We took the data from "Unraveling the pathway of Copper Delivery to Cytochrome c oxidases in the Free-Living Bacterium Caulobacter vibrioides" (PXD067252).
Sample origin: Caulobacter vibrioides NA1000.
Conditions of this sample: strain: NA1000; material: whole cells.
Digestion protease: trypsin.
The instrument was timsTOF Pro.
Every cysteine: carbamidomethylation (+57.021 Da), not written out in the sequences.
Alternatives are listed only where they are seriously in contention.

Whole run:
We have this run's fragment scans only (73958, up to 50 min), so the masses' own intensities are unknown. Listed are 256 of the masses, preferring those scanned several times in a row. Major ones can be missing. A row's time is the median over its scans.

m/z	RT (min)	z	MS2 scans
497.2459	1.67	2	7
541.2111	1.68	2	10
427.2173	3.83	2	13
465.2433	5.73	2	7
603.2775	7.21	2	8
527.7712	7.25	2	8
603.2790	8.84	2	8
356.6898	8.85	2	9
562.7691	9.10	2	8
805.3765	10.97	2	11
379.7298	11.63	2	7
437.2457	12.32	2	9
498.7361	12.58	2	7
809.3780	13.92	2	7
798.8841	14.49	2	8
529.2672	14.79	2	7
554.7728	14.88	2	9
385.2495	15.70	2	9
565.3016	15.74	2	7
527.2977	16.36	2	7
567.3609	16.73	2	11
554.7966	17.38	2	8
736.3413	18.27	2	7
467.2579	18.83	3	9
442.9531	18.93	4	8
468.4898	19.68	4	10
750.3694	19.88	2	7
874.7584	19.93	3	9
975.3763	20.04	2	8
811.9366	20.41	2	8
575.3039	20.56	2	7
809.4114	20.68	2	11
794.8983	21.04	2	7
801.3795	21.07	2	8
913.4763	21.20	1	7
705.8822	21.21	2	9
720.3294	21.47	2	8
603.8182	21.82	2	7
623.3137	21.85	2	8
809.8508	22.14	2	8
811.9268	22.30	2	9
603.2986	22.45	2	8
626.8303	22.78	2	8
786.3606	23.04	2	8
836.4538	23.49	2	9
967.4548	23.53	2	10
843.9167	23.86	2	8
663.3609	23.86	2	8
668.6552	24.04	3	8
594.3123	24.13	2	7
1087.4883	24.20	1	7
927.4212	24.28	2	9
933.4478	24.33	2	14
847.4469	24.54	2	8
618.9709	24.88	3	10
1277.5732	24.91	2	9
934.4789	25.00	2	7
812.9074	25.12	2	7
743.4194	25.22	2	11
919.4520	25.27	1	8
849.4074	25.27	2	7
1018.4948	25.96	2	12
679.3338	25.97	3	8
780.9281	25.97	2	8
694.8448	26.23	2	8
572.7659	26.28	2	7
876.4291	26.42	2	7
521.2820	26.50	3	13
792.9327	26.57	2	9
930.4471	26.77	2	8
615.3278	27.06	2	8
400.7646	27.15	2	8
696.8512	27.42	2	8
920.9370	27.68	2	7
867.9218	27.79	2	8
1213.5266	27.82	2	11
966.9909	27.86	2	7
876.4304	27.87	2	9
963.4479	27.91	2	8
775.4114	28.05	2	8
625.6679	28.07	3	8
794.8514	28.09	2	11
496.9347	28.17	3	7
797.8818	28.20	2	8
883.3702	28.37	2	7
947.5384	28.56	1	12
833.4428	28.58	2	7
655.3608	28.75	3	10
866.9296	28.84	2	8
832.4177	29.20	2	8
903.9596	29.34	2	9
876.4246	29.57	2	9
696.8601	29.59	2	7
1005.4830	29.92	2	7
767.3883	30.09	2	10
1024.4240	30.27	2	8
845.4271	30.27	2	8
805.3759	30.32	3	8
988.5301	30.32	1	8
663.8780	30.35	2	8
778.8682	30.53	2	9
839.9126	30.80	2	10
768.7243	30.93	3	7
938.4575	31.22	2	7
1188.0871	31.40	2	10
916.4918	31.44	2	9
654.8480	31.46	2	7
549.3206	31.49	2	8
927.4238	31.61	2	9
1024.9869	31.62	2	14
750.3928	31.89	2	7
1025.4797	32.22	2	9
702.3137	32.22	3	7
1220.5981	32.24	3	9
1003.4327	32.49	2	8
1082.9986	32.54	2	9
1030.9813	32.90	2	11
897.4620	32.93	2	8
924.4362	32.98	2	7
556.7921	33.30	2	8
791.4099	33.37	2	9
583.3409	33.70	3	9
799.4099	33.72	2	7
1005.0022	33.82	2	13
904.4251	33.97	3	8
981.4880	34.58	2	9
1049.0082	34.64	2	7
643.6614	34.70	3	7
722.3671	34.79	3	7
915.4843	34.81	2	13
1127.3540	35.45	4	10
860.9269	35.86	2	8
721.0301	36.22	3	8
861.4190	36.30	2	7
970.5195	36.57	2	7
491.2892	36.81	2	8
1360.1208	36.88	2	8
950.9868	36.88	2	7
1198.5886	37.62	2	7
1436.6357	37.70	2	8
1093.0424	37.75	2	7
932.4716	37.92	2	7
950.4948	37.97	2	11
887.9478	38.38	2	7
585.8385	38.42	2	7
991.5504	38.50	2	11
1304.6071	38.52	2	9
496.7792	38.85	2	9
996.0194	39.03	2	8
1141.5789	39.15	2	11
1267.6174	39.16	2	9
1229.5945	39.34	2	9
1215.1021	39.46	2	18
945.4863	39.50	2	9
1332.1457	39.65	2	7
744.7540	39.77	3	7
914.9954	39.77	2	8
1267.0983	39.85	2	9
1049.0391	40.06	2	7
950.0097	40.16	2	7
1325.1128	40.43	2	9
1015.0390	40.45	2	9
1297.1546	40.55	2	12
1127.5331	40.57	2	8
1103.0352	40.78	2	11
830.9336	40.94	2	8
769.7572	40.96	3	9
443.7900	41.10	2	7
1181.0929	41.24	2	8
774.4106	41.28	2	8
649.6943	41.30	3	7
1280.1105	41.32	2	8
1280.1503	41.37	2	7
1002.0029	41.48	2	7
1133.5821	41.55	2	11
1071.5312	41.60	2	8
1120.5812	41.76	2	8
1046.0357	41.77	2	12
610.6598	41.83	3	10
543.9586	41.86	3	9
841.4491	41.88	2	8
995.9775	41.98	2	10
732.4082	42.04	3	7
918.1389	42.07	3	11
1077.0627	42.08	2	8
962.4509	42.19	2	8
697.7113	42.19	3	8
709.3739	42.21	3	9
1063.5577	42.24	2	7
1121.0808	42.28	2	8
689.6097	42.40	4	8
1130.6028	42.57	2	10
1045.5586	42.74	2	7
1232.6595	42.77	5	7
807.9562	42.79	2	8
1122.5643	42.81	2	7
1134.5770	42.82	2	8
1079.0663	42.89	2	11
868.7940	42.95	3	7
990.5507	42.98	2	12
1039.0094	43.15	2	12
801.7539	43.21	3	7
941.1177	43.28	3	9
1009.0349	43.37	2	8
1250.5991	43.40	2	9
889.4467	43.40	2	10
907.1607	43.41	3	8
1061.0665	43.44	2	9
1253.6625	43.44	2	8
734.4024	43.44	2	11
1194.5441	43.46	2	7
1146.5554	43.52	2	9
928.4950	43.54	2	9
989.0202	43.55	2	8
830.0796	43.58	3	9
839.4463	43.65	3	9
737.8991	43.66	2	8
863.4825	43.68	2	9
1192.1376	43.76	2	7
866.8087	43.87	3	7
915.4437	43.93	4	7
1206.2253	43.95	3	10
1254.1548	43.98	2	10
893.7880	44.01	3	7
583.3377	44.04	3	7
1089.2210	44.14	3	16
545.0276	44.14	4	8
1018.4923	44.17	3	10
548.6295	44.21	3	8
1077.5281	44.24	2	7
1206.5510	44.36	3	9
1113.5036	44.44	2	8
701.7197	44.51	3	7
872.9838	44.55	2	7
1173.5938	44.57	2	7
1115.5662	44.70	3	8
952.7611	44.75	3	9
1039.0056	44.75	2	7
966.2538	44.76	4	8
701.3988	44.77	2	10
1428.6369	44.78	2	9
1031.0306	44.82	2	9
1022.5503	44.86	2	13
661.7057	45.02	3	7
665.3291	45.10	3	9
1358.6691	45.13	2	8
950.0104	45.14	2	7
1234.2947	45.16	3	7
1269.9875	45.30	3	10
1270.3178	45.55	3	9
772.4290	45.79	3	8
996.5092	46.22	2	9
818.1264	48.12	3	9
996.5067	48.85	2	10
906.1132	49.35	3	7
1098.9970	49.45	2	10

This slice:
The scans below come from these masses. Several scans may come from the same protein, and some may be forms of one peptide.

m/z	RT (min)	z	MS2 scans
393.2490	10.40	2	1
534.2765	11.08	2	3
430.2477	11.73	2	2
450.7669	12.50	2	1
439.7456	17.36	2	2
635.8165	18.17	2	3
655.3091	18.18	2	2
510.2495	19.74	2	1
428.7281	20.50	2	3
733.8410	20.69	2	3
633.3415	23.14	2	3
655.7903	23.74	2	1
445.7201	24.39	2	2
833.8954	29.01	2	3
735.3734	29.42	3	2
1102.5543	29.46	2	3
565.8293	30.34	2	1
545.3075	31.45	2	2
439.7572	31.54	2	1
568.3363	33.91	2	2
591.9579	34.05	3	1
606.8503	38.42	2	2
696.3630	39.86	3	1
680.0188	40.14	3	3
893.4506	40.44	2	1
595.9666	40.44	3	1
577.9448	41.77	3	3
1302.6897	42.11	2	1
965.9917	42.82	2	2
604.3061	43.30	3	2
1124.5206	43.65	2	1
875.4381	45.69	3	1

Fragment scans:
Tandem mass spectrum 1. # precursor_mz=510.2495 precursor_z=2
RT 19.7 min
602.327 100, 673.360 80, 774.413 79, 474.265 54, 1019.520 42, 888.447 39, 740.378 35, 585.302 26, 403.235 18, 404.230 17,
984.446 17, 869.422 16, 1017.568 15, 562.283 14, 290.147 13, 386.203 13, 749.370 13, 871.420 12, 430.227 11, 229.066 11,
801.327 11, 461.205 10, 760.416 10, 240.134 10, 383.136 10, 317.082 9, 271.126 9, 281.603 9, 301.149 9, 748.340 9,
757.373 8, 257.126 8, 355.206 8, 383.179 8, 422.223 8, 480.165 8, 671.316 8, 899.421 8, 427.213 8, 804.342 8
Possible peptides:
1. MNTAQALDR (confident, 99%)
Protein: TonB-dependent outer membrane receptor (CCNA_02792, A0A0H3CBJ1)
Annotated peaks: 229.066 -> b2-NH3, 290.147 -> y2, 301.149 -> internal-TAQ, 386.203 -> y3-NH3, 403.235 -> y3, 474.265 -> y4, 585.302 -> y5-NH3, 602.327 -> y5, 673.360 -> y6, 757.373 -> y7-NH3, 774.413 -> y7, 871.420 -> y8-NH3, 888.447 -> y8

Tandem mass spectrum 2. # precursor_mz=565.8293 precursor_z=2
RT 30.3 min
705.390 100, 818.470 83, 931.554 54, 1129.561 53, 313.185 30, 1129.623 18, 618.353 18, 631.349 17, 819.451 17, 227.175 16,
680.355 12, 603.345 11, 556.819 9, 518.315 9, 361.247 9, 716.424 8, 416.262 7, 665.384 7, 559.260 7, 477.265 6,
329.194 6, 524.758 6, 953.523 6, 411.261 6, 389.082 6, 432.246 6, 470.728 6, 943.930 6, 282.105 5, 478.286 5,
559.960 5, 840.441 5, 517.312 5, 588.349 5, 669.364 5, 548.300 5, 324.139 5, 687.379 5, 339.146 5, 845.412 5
Possible peptides:
1. AQLISTTGALR (confident, 99%)
Protein: TonB-dependent outer membrane receptor (CCNA_02792, A0A0H3CBJ1)
Annotated peaks: 227.175 -> internal-LI, 313.185 -> b3, 416.262 -> y4, 517.312 -> y5, 556.819 -> p-H2O 2+, 618.353 -> y6, 687.379 -> y7-H2O, 705.390 -> y7, 818.470 -> y8, 931.554 -> y9

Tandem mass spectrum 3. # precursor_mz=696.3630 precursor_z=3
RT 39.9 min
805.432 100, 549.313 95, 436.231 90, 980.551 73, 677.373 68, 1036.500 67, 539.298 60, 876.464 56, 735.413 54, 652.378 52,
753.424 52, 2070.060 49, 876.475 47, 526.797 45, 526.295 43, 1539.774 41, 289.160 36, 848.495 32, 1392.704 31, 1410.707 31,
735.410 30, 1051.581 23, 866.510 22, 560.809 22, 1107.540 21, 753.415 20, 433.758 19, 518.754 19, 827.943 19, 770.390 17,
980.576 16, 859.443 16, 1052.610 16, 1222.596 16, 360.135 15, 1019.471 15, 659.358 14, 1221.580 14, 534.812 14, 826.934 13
Possible peptides:
1. RLPGDITLNACAQQLFGGR (confident, 99%)
Protein: Uncharacterized protein (CCNA_01533, A0A0H3C7L3)
Annotated peaks: 289.160 -> y3, 360.135 -> internal-CAQ, 433.758 -> b8 2+, 436.231 -> y4, 518.754 -> y9 2+, 526.295 -> b10 2+, 526.797 -> b10 2+ isotope, 539.298 -> b5, 549.313 -> y5, 652.378 -> b6, 677.373 -> y6, 735.413 -> b7-H2O, 753.424 -> b7, 805.432 -> y7, 848.495 -> b8-H2O, 859.443 -> y8-NH3, 866.510 -> b8, 876.464 -> y8, 980.551 -> b9, 1019.471 -> y9-NH3, 1036.500 -> y9, 1051.581 -> b10, 1107.540 -> y10, 1221.580 -> y11, 1392.704 -> b13-H2O, 1410.707 -> b13

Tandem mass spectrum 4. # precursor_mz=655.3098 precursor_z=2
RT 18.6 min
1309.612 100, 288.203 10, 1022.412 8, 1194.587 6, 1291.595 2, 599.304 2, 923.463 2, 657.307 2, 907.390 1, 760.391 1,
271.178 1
Possible peptides:
1. DRDYTGQADLR (confident, 99%)
Protein: TonB-dependent outer membrane receptor (CCNA_02792, A0A0H3CBJ1)
Annotated peaks: 271.178 -> y2-NH3, 288.203 -> y2, 760.391 -> y7, 907.390 -> b8, 923.463 -> y8, 1022.412 -> b9, 1194.587 -> y10, 1309.612 -> p

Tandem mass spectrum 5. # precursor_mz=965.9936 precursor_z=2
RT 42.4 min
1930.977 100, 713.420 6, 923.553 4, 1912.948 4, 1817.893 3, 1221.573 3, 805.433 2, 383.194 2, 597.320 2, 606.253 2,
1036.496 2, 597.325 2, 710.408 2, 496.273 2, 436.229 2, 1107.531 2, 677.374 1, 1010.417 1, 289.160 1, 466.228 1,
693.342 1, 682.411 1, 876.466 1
Against scan 3, this peptide measures about 156.09 Da lighter. The peaks in common include that scan's y3, y4, y6, y7, y8, y9, y10 and y11. Shifted by that mass: scan 3's b5 to 383.194 (b4 here), b6 to 496.273 (b5 here), b7 to 597.325 (b6 here), b8 to 710.408 (b7 here).
Possible peptides:
1. LPGDITLNACAQQLFGGR (confident, 99%)
Protein: Uncharacterized protein (CCNA_01533, A0A0H3C7L3)
Annotated peaks: 289.160 -> y3, 383.194 -> b4, 436.229 -> y4, 496.273 -> b5, 597.325 -> b6, 677.374 -> y6, 682.411 -> a7, 710.408 -> b7, 805.433 -> y7, 876.466 -> y8, 1036.496 -> y9, 1107.531 -> y10, 1221.573 -> y11, 1817.893 -> y17, 1930.977 -> p
Looks chimeric with: DAYQQFEQPLPLLDQK, 2+, precursor 966.99. Ions: 606.253 -> b5, 713.420 -> y6, 923.553 -> y8, 1010.417 -> b8

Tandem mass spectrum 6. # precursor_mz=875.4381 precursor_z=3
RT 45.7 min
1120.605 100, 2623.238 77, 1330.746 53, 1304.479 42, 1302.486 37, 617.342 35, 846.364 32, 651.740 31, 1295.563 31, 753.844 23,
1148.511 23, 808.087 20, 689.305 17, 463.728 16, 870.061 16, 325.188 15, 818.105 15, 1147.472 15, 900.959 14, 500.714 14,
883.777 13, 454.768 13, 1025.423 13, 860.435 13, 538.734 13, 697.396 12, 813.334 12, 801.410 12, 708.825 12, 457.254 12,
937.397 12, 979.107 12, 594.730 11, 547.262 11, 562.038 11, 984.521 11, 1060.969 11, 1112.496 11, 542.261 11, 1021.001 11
Possible peptides:
1. FNHDFNAPGFFPLPDPLIQGPGAR (probable, 90%)
Protein: Tryptophan--tRNA ligase (trpS, Q9AC05)
Annotated peaks: 454.768 -> y9 2+, 457.254 -> y5, 500.714 -> b9 2+, 617.342 -> y12 2+, 846.364 -> b7, 1120.605 -> y11, 1330.746 -> y13

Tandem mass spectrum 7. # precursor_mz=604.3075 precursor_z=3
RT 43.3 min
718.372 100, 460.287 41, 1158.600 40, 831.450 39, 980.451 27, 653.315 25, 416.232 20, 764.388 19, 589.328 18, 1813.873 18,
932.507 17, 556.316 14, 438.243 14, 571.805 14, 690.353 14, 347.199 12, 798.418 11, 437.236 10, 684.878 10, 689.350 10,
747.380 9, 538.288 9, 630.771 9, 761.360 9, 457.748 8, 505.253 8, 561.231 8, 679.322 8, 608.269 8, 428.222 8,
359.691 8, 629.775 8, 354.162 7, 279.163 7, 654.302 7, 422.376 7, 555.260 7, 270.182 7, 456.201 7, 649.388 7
Possible peptides:
1. TDPEPLPETIEELATR (confident, 99%)
Protein: Tryptophan--tRNA ligase (trpS, Q9AC05)
Annotated peaks: 347.199 -> y3, 359.691 -> y6 2+, 416.232 -> y7 2+, 437.236 -> internal-PEPL, 457.748 -> y8-H2O 2+, 460.287 -> y4, 538.288 -> internal-PLPET, 589.328 -> y5, 653.315 -> b6, 684.878 -> y12 2+, 718.372 -> y6, 831.450 -> y7, 932.507 -> y8, 980.451 -> b9, 1158.600 -> y10

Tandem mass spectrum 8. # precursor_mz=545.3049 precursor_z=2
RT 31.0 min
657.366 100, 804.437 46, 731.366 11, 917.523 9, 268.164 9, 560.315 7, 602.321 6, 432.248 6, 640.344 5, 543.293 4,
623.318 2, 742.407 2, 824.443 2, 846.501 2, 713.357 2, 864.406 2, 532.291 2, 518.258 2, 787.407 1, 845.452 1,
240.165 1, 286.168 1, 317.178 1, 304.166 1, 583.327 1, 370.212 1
Possible peptides:
1. ATIFPQSAVR (confident, 99%)
Protein: Tryptophan--tRNA ligase (trpS, Q9AC05)
Annotated peaks: 268.164 -> b3-H2O, 543.293 -> y5-NH3, 560.315 -> y5, 640.344 -> b6-H2O, 657.366 -> y6, 787.407 -> y7-NH3, 804.437 -> y7, 917.523 -> y8

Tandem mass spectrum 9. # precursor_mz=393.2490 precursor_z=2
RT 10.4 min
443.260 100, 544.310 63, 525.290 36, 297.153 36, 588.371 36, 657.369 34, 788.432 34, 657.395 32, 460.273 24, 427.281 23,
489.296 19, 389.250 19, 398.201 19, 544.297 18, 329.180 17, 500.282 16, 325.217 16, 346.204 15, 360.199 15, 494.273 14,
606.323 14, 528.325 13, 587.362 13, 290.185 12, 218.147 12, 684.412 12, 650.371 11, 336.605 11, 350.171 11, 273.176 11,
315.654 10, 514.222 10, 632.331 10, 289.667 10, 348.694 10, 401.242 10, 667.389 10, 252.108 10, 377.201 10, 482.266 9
Possible peptides:
1. KITPQAK (confident, 99%)
Protein: TonB-dependent outer membrane receptor (CCNA_02792, A0A0H3CBJ1)
Annotated peaks: 218.147 -> y2, 297.153 -> internal-PQA, 325.217 -> b3-H2O, 329.180 -> y3-NH3, 346.204 -> y3, 398.201 -> internal-TPQA, 443.260 -> y4, 544.310 -> y5, 657.395 -> y6

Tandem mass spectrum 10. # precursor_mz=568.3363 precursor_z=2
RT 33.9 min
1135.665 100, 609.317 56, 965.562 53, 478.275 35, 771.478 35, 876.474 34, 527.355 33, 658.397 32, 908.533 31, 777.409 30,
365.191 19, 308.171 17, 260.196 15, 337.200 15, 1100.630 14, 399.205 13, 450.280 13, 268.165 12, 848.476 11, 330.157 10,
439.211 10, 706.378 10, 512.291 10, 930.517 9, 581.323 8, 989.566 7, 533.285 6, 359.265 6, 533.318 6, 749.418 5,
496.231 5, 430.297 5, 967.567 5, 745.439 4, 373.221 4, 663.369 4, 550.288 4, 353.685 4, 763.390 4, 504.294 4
Possible peptides:
1. GIGHLMPAVIK (confident, 99%)
Protein: GTPase Der (der, A0A0H3CA55)
Annotated peaks: 260.196 -> y2, 268.165 -> internal-PAV, 308.171 -> internal-IGH, 337.200 -> a4, 353.685 -> b7 2+, 359.265 -> y3, 365.191 -> b4, 399.205 -> internal-MPAV, 430.297 -> y4, 439.211 -> internal-GHLM, 450.280 -> a5, 478.275 -> b5, 527.355 -> y5, 581.323 -> a6, 609.317 -> b6, 658.397 -> y6, 706.378 -> b7, 771.478 -> y7, 777.409 -> b8, 848.476 -> a9, 876.474 -> b9, 908.533 -> y8, 965.562 -> y9, 989.566 -> b10, 1135.665 -> p

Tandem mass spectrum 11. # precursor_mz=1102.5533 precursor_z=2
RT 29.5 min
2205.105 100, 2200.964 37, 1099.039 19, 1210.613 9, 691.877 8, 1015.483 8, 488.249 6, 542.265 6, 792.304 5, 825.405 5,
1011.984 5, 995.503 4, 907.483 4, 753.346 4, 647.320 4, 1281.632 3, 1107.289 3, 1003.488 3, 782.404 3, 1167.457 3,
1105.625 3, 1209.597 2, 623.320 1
Possible peptides:
1. AIGQGDVSPVAGASAAVHGAPTDR (probable, 90%)
Protein: DUF4136 domain-containing protein (CCNA_03437, A0A0H3CCA5)
Annotated peaks: 488.249 -> y4, 542.265 -> b6, 623.320 -> b7-H2O, 782.404 -> y17 2+, 825.405 -> b9, 995.503 -> b11, 1015.483 -> b23 2+, 1209.597 -> y13, 1210.613 -> b14, 1281.632 -> b15

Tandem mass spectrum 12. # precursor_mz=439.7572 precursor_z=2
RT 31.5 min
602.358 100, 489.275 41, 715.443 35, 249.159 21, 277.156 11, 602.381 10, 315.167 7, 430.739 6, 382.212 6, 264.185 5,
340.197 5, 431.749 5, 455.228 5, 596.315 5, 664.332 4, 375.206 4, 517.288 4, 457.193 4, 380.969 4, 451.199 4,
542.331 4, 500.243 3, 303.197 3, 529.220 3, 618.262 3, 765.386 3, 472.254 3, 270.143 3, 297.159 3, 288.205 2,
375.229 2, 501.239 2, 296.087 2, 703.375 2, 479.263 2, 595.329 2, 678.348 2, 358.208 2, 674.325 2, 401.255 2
Possible peptides:
1. YLINSLR (confident, 99%)
Protein: GTPase Der (der, A0A0H3CA55)
Annotated peaks: 249.159 -> a2, 277.156 -> b2, 288.205 -> y2, 315.167 -> internal-INS, 358.208 -> y3-NH3, 375.229 -> y3, 472.254 -> y4-NH3, 489.275 -> y4, 602.358 -> y5, 715.443 -> y6

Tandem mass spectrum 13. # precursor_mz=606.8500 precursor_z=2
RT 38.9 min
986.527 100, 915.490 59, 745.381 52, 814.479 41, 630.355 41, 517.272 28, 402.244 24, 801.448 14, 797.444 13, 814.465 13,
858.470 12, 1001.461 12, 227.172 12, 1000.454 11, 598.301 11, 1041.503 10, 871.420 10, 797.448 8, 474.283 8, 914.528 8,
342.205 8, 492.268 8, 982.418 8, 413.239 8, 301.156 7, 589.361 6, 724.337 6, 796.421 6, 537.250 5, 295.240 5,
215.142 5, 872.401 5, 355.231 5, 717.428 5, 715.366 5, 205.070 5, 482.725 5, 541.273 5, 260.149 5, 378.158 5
Possible peptides:
1. LLAGLDLDVQR (confident, 99%)
Protein: TonB-dependent outer membrane receptor (CCNA_02792, A0A0H3CBJ1)
Annotated peaks: 227.172 -> b2, 355.231 -> b4, 402.244 -> y3, 517.272 -> y4, 630.355 -> y5, 745.381 -> y6, 858.470 -> y7, 915.490 -> y8, 986.527 -> y9

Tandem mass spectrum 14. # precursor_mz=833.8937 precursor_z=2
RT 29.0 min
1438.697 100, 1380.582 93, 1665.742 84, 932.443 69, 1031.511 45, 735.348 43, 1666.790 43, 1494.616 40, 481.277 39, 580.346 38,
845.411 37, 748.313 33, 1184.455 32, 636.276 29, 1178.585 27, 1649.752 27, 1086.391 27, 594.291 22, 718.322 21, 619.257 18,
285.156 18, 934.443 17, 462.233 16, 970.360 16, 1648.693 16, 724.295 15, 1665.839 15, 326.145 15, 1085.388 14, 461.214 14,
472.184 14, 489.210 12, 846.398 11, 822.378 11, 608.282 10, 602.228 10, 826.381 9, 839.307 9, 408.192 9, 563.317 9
Possible peptides:
1. NNPYFVSPTGQASER (confident, 99%)
Protein: TonB-dependent outer membrane receptor (CCNA_02792, A0A0H3CBJ1)
Annotated peaks: 326.145 -> b3, 408.192 -> internal-PYF, 461.214 -> a4, 462.233 -> y4, 472.184 -> b4-NH3, 489.210 -> b4, 594.291 -> internal-PYFVS, 608.282 -> a5, 619.257 -> b5-NH3, 636.276 -> b5, 718.322 -> b6-NH3, 735.348 -> b6, 822.378 -> b7, 845.411 -> y8, 932.443 -> y9, 1031.511 -> y10, 1178.585 -> y11, 1438.697 -> y13, 1666.790 -> p
Looks chimeric with: VANPVVDMDGDEM[+15.9949]TR, 2+, precursor 832.86. Ions: 285.156 -> b3, 481.277 -> b5, 580.346 -> b6, 724.295 -> y6, 970.360 -> y8, 1085.388 -> y9, 1184.455 -> y10, 1380.582 -> y12, 1494.616 -> y13

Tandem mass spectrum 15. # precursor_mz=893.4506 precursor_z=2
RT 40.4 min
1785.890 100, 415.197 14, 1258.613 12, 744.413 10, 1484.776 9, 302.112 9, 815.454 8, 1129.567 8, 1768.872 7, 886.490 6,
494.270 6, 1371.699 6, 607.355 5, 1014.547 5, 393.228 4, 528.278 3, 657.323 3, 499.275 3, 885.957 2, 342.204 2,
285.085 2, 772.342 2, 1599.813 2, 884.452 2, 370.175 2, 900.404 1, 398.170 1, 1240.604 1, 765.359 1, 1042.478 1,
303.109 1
Possible peptides:
1. WDLIEDQAAHLTAFR (confident, 99%)
Protein: GTPase Der (der, A0A0H3CA55)
Annotated peaks: 302.112 -> b2, 342.204 -> internal-DLI, 393.228 -> y3, 415.197 -> b3, 494.270 -> y4, 528.278 -> b4, 607.355 -> y5, 657.323 -> b5, 744.413 -> y6, 772.342 -> b6, 815.454 -> y7, 884.452 -> p-H2O 2+, 886.490 -> y8, 900.404 -> b7, 1014.547 -> y9, 1042.478 -> b9, 1129.567 -> y10, 1240.604 -> y11-H2O, 1258.613 -> y11, 1371.699 -> y12, 1484.776 -> y13, 1599.813 -> y14, 1785.890 -> p

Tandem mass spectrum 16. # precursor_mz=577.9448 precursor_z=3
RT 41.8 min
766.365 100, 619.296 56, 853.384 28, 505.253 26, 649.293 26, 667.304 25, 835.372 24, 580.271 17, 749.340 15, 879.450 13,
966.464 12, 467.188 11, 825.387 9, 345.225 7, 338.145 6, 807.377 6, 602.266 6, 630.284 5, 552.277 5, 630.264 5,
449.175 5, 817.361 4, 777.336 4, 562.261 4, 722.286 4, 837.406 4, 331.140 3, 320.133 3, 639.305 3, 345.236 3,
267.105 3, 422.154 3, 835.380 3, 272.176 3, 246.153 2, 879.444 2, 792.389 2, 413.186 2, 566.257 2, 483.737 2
Possible peptides:
1. EHAELSWIFNCVAR (confident, 99%)
Protein: Tryptophan--tRNA ligase (trpS, Q9AC05)
Annotated peaks: 246.153 -> y2, 267.105 -> b2, 320.133 -> b3-H2O, 331.140 -> internal-CVA, 338.145 -> b3, 345.225 -> y3, 449.175 -> b4-H2O, 467.188 -> b4, 483.737 -> b8 2+, 505.253 -> y4, 552.277 -> a5, 562.261 -> b5-H2O, 580.271 -> b5, 602.266 -> y5-NH3, 619.296 -> y5, 639.305 -> a6, 649.293 -> b6-H2O, 667.304 -> b6, 749.340 -> y6-NH3, 766.365 -> y6, 825.387 -> a7, 835.372 -> b7-H2O, 853.384 -> b7, 879.450 -> y7, 966.464 -> b8

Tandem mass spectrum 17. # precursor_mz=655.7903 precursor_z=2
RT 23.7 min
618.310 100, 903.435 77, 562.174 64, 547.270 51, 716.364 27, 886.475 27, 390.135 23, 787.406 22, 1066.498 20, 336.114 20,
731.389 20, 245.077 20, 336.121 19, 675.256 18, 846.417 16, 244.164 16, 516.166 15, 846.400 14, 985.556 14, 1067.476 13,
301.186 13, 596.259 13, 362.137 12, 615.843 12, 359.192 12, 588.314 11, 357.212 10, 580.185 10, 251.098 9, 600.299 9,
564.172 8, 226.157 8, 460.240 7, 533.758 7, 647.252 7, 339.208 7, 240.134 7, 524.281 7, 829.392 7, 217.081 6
Possible peptides:
1. EDYGDIASTDPK (confident, 99%)
Protein: TonB-dependent outer membrane receptor (CCNA_02792, A0A0H3CBJ1)
Annotated peaks: 217.081 -> a2, 244.164 -> y2, 245.077 -> b2, 359.192 -> y3, 390.135 -> b3-H2O, 460.240 -> y4, 533.758 -> y10 2+, 547.270 -> y5, 562.174 -> b5-H2O, 580.185 -> b5, 600.299 -> y6-H2O, 618.310 -> y6, 675.256 -> b6-H2O, 731.389 -> y7, 829.392 -> y8-NH3, 846.417 -> y8, 903.435 -> y9, 1066.498 -> y10

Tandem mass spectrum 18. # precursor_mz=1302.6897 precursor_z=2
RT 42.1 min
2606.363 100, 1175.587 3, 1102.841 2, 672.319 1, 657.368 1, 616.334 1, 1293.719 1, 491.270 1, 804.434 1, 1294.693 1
Possible peptides:
1. EIAAAYIASGLDPDKATIFPQSAVR (possible, 60%)
Protein: Tryptophan--tRNA ligase (trpS, Q9AC05), if the peptide is right
Annotated peaks: 657.368 -> y6, 804.434 -> y7, 1175.587 -> b12

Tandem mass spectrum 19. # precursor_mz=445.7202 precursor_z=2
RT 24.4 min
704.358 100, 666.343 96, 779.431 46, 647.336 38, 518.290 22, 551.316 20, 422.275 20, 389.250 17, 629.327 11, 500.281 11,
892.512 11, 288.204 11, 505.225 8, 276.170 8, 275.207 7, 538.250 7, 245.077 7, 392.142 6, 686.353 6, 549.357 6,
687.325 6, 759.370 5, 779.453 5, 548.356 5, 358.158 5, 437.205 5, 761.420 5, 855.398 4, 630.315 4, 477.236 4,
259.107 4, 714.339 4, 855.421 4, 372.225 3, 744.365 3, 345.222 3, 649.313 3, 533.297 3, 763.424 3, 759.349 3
Possible peptides:
1. WGEETLR (confident, 99%)
Protein: Uncharacterized protein (CCNA_01533, A0A0H3C7L3)
Annotated peaks: 288.204 -> y2, 372.225 -> y3-NH3, 389.250 -> y3, 437.205 -> p-NH3 2+, 500.281 -> y4-H2O, 518.290 -> y4, 629.327 -> y5-H2O, 630.315 -> y5-NH3, 647.336 -> y5, 686.353 -> y6-H2O, 687.325 -> y6-NH3, 704.358 -> y6

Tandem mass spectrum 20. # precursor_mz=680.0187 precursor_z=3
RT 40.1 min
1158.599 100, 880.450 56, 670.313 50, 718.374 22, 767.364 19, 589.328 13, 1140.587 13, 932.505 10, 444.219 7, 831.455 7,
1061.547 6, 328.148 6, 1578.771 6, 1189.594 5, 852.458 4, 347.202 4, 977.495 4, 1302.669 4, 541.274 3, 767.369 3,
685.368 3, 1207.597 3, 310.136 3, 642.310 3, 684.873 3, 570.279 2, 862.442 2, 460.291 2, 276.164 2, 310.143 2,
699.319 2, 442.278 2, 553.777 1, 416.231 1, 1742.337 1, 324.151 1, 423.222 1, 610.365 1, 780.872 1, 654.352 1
Against scan 7, this peptide measures about 227.13 Da heavier. Recurring here: scan 7's y4, y5, y6, y7, y7 2+, y8, y10 and y12 2+. Moved by the same mass: that scan's b6 to 880.450 (b8 here), b9 to 1207.597 (b11 here).
Possible peptides:
1. ARTDPEPLPETIEELATR (confident, 99%)
Protein: Tryptophan--tRNA ligase (trpS, Q9AC05)
Annotated peaks: 276.164 -> y2, 328.148 -> internal-PET, 347.202 -> y3, 416.231 -> y7 2+, 442.278 -> y4-H2O, 444.219 -> b4, 460.291 -> y4, 541.274 -> b5, 553.777 -> b10 2+, 570.279 -> internal-PETIE, 589.328 -> y5, 670.313 -> b6, 684.873 -> y12 2+, 699.319 -> internal-PETIEE, 718.374 -> y6, 767.369 -> b7, 780.872 -> b14-H2O 2+, 831.455 -> y7, 852.458 -> a8, 862.442 -> b8-H2O, 880.450 -> b8, 932.505 -> y8, 977.495 -> b9, 1061.547 -> y9, 1140.587 -> y10-H2O, 1158.599 -> y10, 1189.594 -> b11-H2O, 1207.597 -> b11, 1302.669 -> b12-H2O, 1578.771 -> b14

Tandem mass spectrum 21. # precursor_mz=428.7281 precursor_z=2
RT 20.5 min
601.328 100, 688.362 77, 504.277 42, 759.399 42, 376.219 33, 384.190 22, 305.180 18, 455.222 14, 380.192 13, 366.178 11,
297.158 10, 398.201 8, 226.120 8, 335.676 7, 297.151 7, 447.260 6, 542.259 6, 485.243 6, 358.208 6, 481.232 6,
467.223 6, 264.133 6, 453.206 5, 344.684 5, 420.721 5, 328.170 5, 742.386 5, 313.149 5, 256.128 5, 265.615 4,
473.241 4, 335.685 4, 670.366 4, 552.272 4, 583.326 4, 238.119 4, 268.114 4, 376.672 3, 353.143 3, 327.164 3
Possible peptides: unidentified

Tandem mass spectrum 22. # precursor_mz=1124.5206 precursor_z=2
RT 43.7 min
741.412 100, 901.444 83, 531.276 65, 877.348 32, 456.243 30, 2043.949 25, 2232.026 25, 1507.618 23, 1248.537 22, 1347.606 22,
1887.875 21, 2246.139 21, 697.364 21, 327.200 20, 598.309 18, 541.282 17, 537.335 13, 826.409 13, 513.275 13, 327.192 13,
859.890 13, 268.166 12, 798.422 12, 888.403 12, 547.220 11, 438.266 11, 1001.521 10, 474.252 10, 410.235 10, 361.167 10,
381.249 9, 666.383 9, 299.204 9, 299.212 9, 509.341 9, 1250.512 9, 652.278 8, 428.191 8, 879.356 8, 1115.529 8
Possible peptides: unidentified

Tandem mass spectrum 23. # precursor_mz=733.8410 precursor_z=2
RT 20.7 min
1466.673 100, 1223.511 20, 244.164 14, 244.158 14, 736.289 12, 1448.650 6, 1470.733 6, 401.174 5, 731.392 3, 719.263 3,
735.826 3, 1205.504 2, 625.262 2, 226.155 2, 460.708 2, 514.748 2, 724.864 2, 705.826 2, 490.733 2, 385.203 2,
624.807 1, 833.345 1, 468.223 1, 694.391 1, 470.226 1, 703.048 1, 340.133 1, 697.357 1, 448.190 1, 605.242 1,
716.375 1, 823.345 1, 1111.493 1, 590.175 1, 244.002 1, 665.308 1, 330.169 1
Compared with scan 17, the neutral mass is about 156.10 Da heavier. Shared peaks include that scan's y2 and y7. Shifted by that mass: scan 17's b2 to 401.174 (b3 here), b5 to 736.289 (b6 here).
Possible peptides:
1. REDYGDIASTDPK (probable, 90%)
Protein: TonB-dependent outer membrane receptor (CCNA_02792, A0A0H3CBJ1)
Annotated peaks: 226.155 -> y2-H2O, 244.164 -> y2, 401.174 -> b3, 460.708 -> b8 2+, 719.263 -> b6-NH3, 731.392 -> y7, 736.289 -> b6, 1205.504 -> b11-H2O, 1223.511 -> b11, 1466.673 -> p

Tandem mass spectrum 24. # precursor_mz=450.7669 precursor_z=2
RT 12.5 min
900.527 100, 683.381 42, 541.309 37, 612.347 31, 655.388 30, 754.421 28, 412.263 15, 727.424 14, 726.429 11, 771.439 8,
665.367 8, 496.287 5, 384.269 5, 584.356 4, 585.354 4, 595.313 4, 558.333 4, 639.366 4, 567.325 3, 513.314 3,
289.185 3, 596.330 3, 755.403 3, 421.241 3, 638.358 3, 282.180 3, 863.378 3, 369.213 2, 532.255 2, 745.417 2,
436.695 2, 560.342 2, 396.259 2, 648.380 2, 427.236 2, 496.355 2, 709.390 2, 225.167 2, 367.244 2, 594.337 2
Possible peptides:
1. RLAAEAAAK (confident, 99%)
Protein: GTPase Der (der, A0A0H3CA55)
Annotated peaks: 289.185 -> y3, 384.269 -> a4, 412.263 -> b4, 513.314 -> a5, 541.309 -> b5, 594.337 -> b6-H2O, 595.313 -> b6-NH3, 612.347 -> b6, 655.388 -> a7, 665.367 -> b7-H2O, 683.381 -> b7, 726.429 -> a8, 754.421 -> b8, 900.527 -> p

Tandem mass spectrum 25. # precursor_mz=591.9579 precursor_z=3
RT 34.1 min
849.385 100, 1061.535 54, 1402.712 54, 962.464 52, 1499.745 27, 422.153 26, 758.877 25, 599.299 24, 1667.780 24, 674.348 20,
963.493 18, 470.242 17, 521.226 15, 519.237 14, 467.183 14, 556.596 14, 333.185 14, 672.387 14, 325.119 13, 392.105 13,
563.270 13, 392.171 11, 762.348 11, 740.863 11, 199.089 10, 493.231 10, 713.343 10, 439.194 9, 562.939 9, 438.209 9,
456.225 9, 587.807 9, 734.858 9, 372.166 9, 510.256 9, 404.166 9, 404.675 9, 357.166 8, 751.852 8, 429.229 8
Possible peptides:
1. AWNGGNLVISYEHSAR (confident, 99%)
Protein: TonB-dependent outer membrane receptor (CCNA_02792, A0A0H3CBJ1)
Annotated peaks: 333.185 -> y3, 372.166 -> b3, 470.242 -> y4, 493.231 -> internal-ISYE, 587.807 -> y10 2+, 599.299 -> y5, 713.343 -> b7, 758.877 -> y14 2+, 762.348 -> y6, 849.385 -> y7, 962.464 -> y8, 1061.535 -> y9, 1402.712 -> y13, 1499.745 -> y14-NH3

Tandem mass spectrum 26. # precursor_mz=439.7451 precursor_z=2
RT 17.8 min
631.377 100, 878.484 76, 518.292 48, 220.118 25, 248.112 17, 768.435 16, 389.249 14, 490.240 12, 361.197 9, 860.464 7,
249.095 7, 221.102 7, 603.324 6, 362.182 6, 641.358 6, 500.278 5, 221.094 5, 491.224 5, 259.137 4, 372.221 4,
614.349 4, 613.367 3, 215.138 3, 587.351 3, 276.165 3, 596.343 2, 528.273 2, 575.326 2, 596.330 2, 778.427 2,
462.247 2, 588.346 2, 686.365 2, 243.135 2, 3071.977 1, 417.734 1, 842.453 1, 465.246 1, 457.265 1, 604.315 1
Possible peptides: unassigned

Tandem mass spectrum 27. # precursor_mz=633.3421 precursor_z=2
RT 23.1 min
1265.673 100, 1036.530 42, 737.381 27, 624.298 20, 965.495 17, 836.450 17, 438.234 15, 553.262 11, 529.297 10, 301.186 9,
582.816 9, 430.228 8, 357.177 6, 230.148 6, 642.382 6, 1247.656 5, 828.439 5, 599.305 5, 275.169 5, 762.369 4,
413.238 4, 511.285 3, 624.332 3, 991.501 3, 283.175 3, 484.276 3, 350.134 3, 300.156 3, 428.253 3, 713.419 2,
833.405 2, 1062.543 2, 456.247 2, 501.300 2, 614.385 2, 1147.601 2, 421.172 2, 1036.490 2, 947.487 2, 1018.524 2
Possible peptides:
1. TKAEVLADYAGK (confident, 99%)
Protein: Tryptophan--tRNA ligase (trpS, Q9AC05)
Annotated peaks: 230.148 -> b2, 275.169 -> y3, 283.175 -> b3-H2O, 300.156 -> internal-AEV, 301.186 -> b3, 350.134 -> internal-ADY, 413.238 -> internal-AEVL, 421.172 -> internal-ADYA, 430.228 -> b4, 438.234 -> y4, 501.300 -> a5, 511.285 -> b5-H2O, 529.297 -> b5, 553.262 -> y5, 582.816 -> y11 2+, 614.385 -> a6, 624.298 -> y6, 624.332 -> p-H2O 2+, 642.382 -> b6, 713.419 -> b7, 737.381 -> y7, 828.439 -> b8, 836.450 -> y8, 947.487 -> y9-H2O, 965.495 -> y9, 991.501 -> b9, 1018.524 -> y10-H2O, 1036.530 -> y10, 1062.543 -> b10, 1147.601 -> y11-NH3, 1265.673 -> p

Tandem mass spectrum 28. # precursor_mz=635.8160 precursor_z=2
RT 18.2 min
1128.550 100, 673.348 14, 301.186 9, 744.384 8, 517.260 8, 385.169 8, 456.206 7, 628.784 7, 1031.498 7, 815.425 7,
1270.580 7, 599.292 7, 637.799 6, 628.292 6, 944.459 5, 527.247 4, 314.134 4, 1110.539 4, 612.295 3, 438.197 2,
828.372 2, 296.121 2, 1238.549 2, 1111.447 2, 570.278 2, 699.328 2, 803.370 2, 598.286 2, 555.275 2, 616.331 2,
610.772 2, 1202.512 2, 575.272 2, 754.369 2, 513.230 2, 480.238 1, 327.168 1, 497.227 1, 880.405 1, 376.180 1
Possible peptides:
1. AAPSEAAGVSEPGK (confident, 99%)
Protein: GTPase Der (der, A0A0H3CA55)
Annotated peaks: 296.121 -> internal-PSE-H2O, 301.186 -> y3, 314.134 -> internal-PSE, 327.168 -> b4, 385.169 -> internal-APSE, 438.197 -> b5-H2O, 456.206 -> b5, 513.230 -> internal-PSEAAG, 517.260 -> y5, 527.247 -> b6, 598.286 -> b7, 599.292 -> y6-NH3, 616.331 -> y6, 673.348 -> y7, 744.384 -> y8, 754.369 -> b9, 815.425 -> y9, 944.459 -> y10, 1031.498 -> y11, 1110.539 -> y12-H2O, 1128.550 -> y12

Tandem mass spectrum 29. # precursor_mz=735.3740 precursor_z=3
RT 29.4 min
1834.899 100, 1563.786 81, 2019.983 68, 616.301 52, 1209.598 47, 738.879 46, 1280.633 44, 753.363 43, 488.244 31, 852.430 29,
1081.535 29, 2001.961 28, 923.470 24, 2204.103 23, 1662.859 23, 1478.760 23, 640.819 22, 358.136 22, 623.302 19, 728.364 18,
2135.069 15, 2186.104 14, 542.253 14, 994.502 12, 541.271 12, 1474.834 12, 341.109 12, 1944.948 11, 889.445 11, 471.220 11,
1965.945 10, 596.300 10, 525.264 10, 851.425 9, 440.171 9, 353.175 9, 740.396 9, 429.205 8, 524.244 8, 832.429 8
The same neutral mass as scan 11, at another charge and at about the same time. Recurring here: scan 11's b6, y4 and y13.
Possible peptides:
1. AIGQGDVSPVAGASAAVHGAPTDR (confident, 99%)
Protein: DUF4136 domain-containing protein (CCNA_03437, A0A0H3CCA5)
Annotated peaks: 358.136 -> internal-GQGD, 471.220 -> y4-NH3, 488.244 -> y4, 524.244 -> b6-H2O, 541.271 -> y11 2+, 542.253 -> b6, 596.300 -> y13-H2O 2+, 616.301 -> y6, 640.819 -> y14 2+, 728.364 -> b8, 738.879 -> y16 2+, 753.363 -> y7, 852.430 -> y8, 889.445 -> y19 2+, 923.470 -> y9, 994.502 -> y10, 1081.535 -> y11, 1209.598 -> y13, 1280.633 -> y14, 1563.786 -> y17, 1662.859 -> y18, 1834.899 -> y20, 1944.948 -> y21-H2O, 2001.961 -> y22-H2O, 2019.983 -> y22, 2204.103 -> p

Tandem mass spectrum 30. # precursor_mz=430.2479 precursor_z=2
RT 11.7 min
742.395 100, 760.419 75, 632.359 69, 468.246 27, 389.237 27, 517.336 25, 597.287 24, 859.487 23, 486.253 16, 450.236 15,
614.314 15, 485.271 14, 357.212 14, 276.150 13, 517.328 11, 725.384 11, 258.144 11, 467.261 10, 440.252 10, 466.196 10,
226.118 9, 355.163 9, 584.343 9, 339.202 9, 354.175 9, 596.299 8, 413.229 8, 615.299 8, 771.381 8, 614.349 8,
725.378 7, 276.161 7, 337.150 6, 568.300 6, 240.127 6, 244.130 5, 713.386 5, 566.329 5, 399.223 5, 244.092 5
Possible peptides:
1. VQDKLEK (confident, 99%)
Protein: GTPase Der (der, A0A0H3CA55)
Annotated peaks: 244.092 -> internal-QD, 244.130 -> internal-DK, 258.144 -> y2-H2O, 276.150 -> y2, 357.212 -> internal-DKL, 389.237 -> y3, 485.271 -> internal-QDKL, 486.253 -> internal-DKLE, 517.336 -> y4, 566.329 -> b5-H2O, 584.343 -> b5, 614.349 -> y5-H2O, 632.359 -> y5, 713.386 -> b6, 742.395 -> y6-H2O, 760.419 -> y6, 859.487 -> p

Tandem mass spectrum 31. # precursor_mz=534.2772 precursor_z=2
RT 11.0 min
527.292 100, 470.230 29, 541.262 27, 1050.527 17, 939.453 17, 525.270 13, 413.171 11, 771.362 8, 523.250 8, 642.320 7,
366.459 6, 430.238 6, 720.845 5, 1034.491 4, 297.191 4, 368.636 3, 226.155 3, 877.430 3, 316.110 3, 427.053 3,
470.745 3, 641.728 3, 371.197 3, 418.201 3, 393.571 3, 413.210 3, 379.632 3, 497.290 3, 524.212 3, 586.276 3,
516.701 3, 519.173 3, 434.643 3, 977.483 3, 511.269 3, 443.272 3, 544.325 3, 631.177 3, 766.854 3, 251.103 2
Possible peptides:
1. KPAEDPPASR (confident, 99%)
Protein: Uncharacterized protein (CCNA_01533, A0A0H3C7L3)
Annotated peaks: 226.155 -> b2, 297.191 -> b3, 413.210 -> y4-NH3, 430.238 -> y4, 470.230 -> y9 2+, 523.250 -> b5-H2O, 525.270 -> p-H2O 2+, 527.292 -> y5, 541.262 -> b5, 642.320 -> y6, 771.362 -> y7, 939.453 -> y9

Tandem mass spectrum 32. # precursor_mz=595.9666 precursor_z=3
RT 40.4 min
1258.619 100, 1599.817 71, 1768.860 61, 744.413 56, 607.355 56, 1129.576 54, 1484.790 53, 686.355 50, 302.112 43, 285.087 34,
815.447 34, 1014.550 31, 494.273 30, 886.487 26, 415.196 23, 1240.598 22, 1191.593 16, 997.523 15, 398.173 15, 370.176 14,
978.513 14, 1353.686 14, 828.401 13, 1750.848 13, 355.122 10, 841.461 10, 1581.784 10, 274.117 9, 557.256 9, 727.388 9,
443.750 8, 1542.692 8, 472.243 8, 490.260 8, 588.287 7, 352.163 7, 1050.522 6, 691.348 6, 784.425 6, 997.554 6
Same neutral mass as scan 15, in a different charge state and at about the same time. Recurring here: scan 15's y6, y7, y8, y9, y10, y11, y13 and y14.
Possible peptides:
1. WDLIEDQAAHLTAFR (confident, 99%)
Protein: GTPase Der (der, A0A0H3CA55)
Annotated peaks: 274.117 -> a2, 302.112 -> b2, 415.196 -> b3, 443.750 -> y8 2+, 494.273 -> y4, 607.355 -> y5, 686.355 -> y12 2+, 727.388 -> y6-NH3, 744.413 -> y6, 815.447 -> y7, 886.487 -> y8, 997.523 -> y9-NH3, 1014.550 -> y9, 1129.576 -> y10, 1240.598 -> y11-H2O, 1258.619 -> y11, 1353.686 -> y12-H2O, 1484.790 -> y13, 1581.784 -> y14-H2O, 1599.817 -> y14

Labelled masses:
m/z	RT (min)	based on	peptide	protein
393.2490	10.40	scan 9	KITPQAK	TonB-dependent outer membrane receptor (A0A0H3CBJ1)
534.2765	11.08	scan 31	KPAEDPPASR	Uncharacterized protein (A0A0H3C7L3)
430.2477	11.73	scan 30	VQDKLEK	der
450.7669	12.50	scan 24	RLAAEAAAK	der
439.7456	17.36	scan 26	unknown	-
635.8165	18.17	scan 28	AAPSEAAGVSEPGK	der
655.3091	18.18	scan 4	DRDYTGQADLR	TonB-dependent outer membrane receptor (A0A0H3CBJ1)
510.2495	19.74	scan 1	MNTAQALDR	TonB-dependent outer membrane receptor (A0A0H3CBJ1)
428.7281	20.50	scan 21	unknown	-
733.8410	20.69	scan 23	REDYGDIASTDPK	TonB-dependent outer membrane receptor (A0A0H3CBJ1)
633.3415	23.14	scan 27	TKAEVLADYAGK	trpS
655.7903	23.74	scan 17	EDYGDIASTDPK	TonB-dependent outer membrane receptor (A0A0H3CBJ1)
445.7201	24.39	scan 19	WGEETLR	Uncharacterized protein (A0A0H3C7L3)
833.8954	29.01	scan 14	NNPYFVSPTGQASER	TonB-dependent outer membrane receptor (A0A0H3CBJ1)
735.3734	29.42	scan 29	AIGQGDVSPVAGASAAVHGAPTDR	DUF4136 domain-containing protein (A0A0H3CCA5)
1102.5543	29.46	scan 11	AIGQGDVSPVAGASAAVHGAPTDR	DUF4136 domain-containing protein (A0A0H3CCA5)
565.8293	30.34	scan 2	AQLISTTGALR	TonB-dependent outer membrane receptor (A0A0H3CBJ1)
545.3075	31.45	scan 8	ATIFPQSAVR	trpS
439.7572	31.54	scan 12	YLINSLR	der
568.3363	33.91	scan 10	GIGHLMPAVIK	der
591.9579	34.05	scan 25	AWNGGNLVISYEHSAR	TonB-dependent outer membrane receptor (A0A0H3CBJ1)
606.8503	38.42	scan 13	LLAGLDLDVQR	TonB-dependent outer membrane receptor (A0A0H3CBJ1)
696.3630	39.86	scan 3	RLPGDITLNACAQQLFGGR	Uncharacterized protein (A0A0H3C7L3)
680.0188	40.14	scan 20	ARTDPEPLPETIEELATR	trpS
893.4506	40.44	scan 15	WDLIEDQAAHLTAFR	der
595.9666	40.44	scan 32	WDLIEDQAAHLTAFR	der
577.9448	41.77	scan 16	EHAELSWIFNCVAR	trpS
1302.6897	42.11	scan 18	EIAAAYIASGLDPDKATIFPQSAVR (uncertain)	trpS, if the peptide is right
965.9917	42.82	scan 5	LPGDITLNACAQQLFGGR	Uncharacterized protein (A0A0H3C7L3)
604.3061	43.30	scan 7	TDPEPLPETIEELATR	trpS
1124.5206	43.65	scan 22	unknown	-
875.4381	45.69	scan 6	FNHDFNAPGFFPLPDPLIQGPGAR	trpS

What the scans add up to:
- Scans 1, 2, 4, 9, 13, 14, 17, 23 and 25: 9 peptides of TonB-dependent outer membrane receptor (CCNA_02792, A0A0H3CBJ1). These scans cover residues 97-116, 128-138, 334-349, 356-366, 478-492, 695-707 and 908-914 of its 1028 residues.
- Scans 3, 5, 19 and 31: 4 peptides of Uncharacterized protein (CCNA_01533, A0A0H3C7L3). These scans cover residues 36-45, 162-180 and 192-198 of its 229 residues.
- Scans 6, 7, 8, 16, 20 and 27: 6 peptides of Tryptophan--tRNA ligase (trpS, Q9AC05). These scans cover residues 86-109, 173-196, 234-251 and 268-279 of its 344 residues. Scan 18 may belong here too.
- Scans 10, 12, 15, 24, 28, 30 and 32: 6 peptides of GTPase Der (der, A0A0H3CA55). These scans cover residues 242-248, 299-313, 338-348, 415-421, 480-488 and 516-529 of its 588 residues.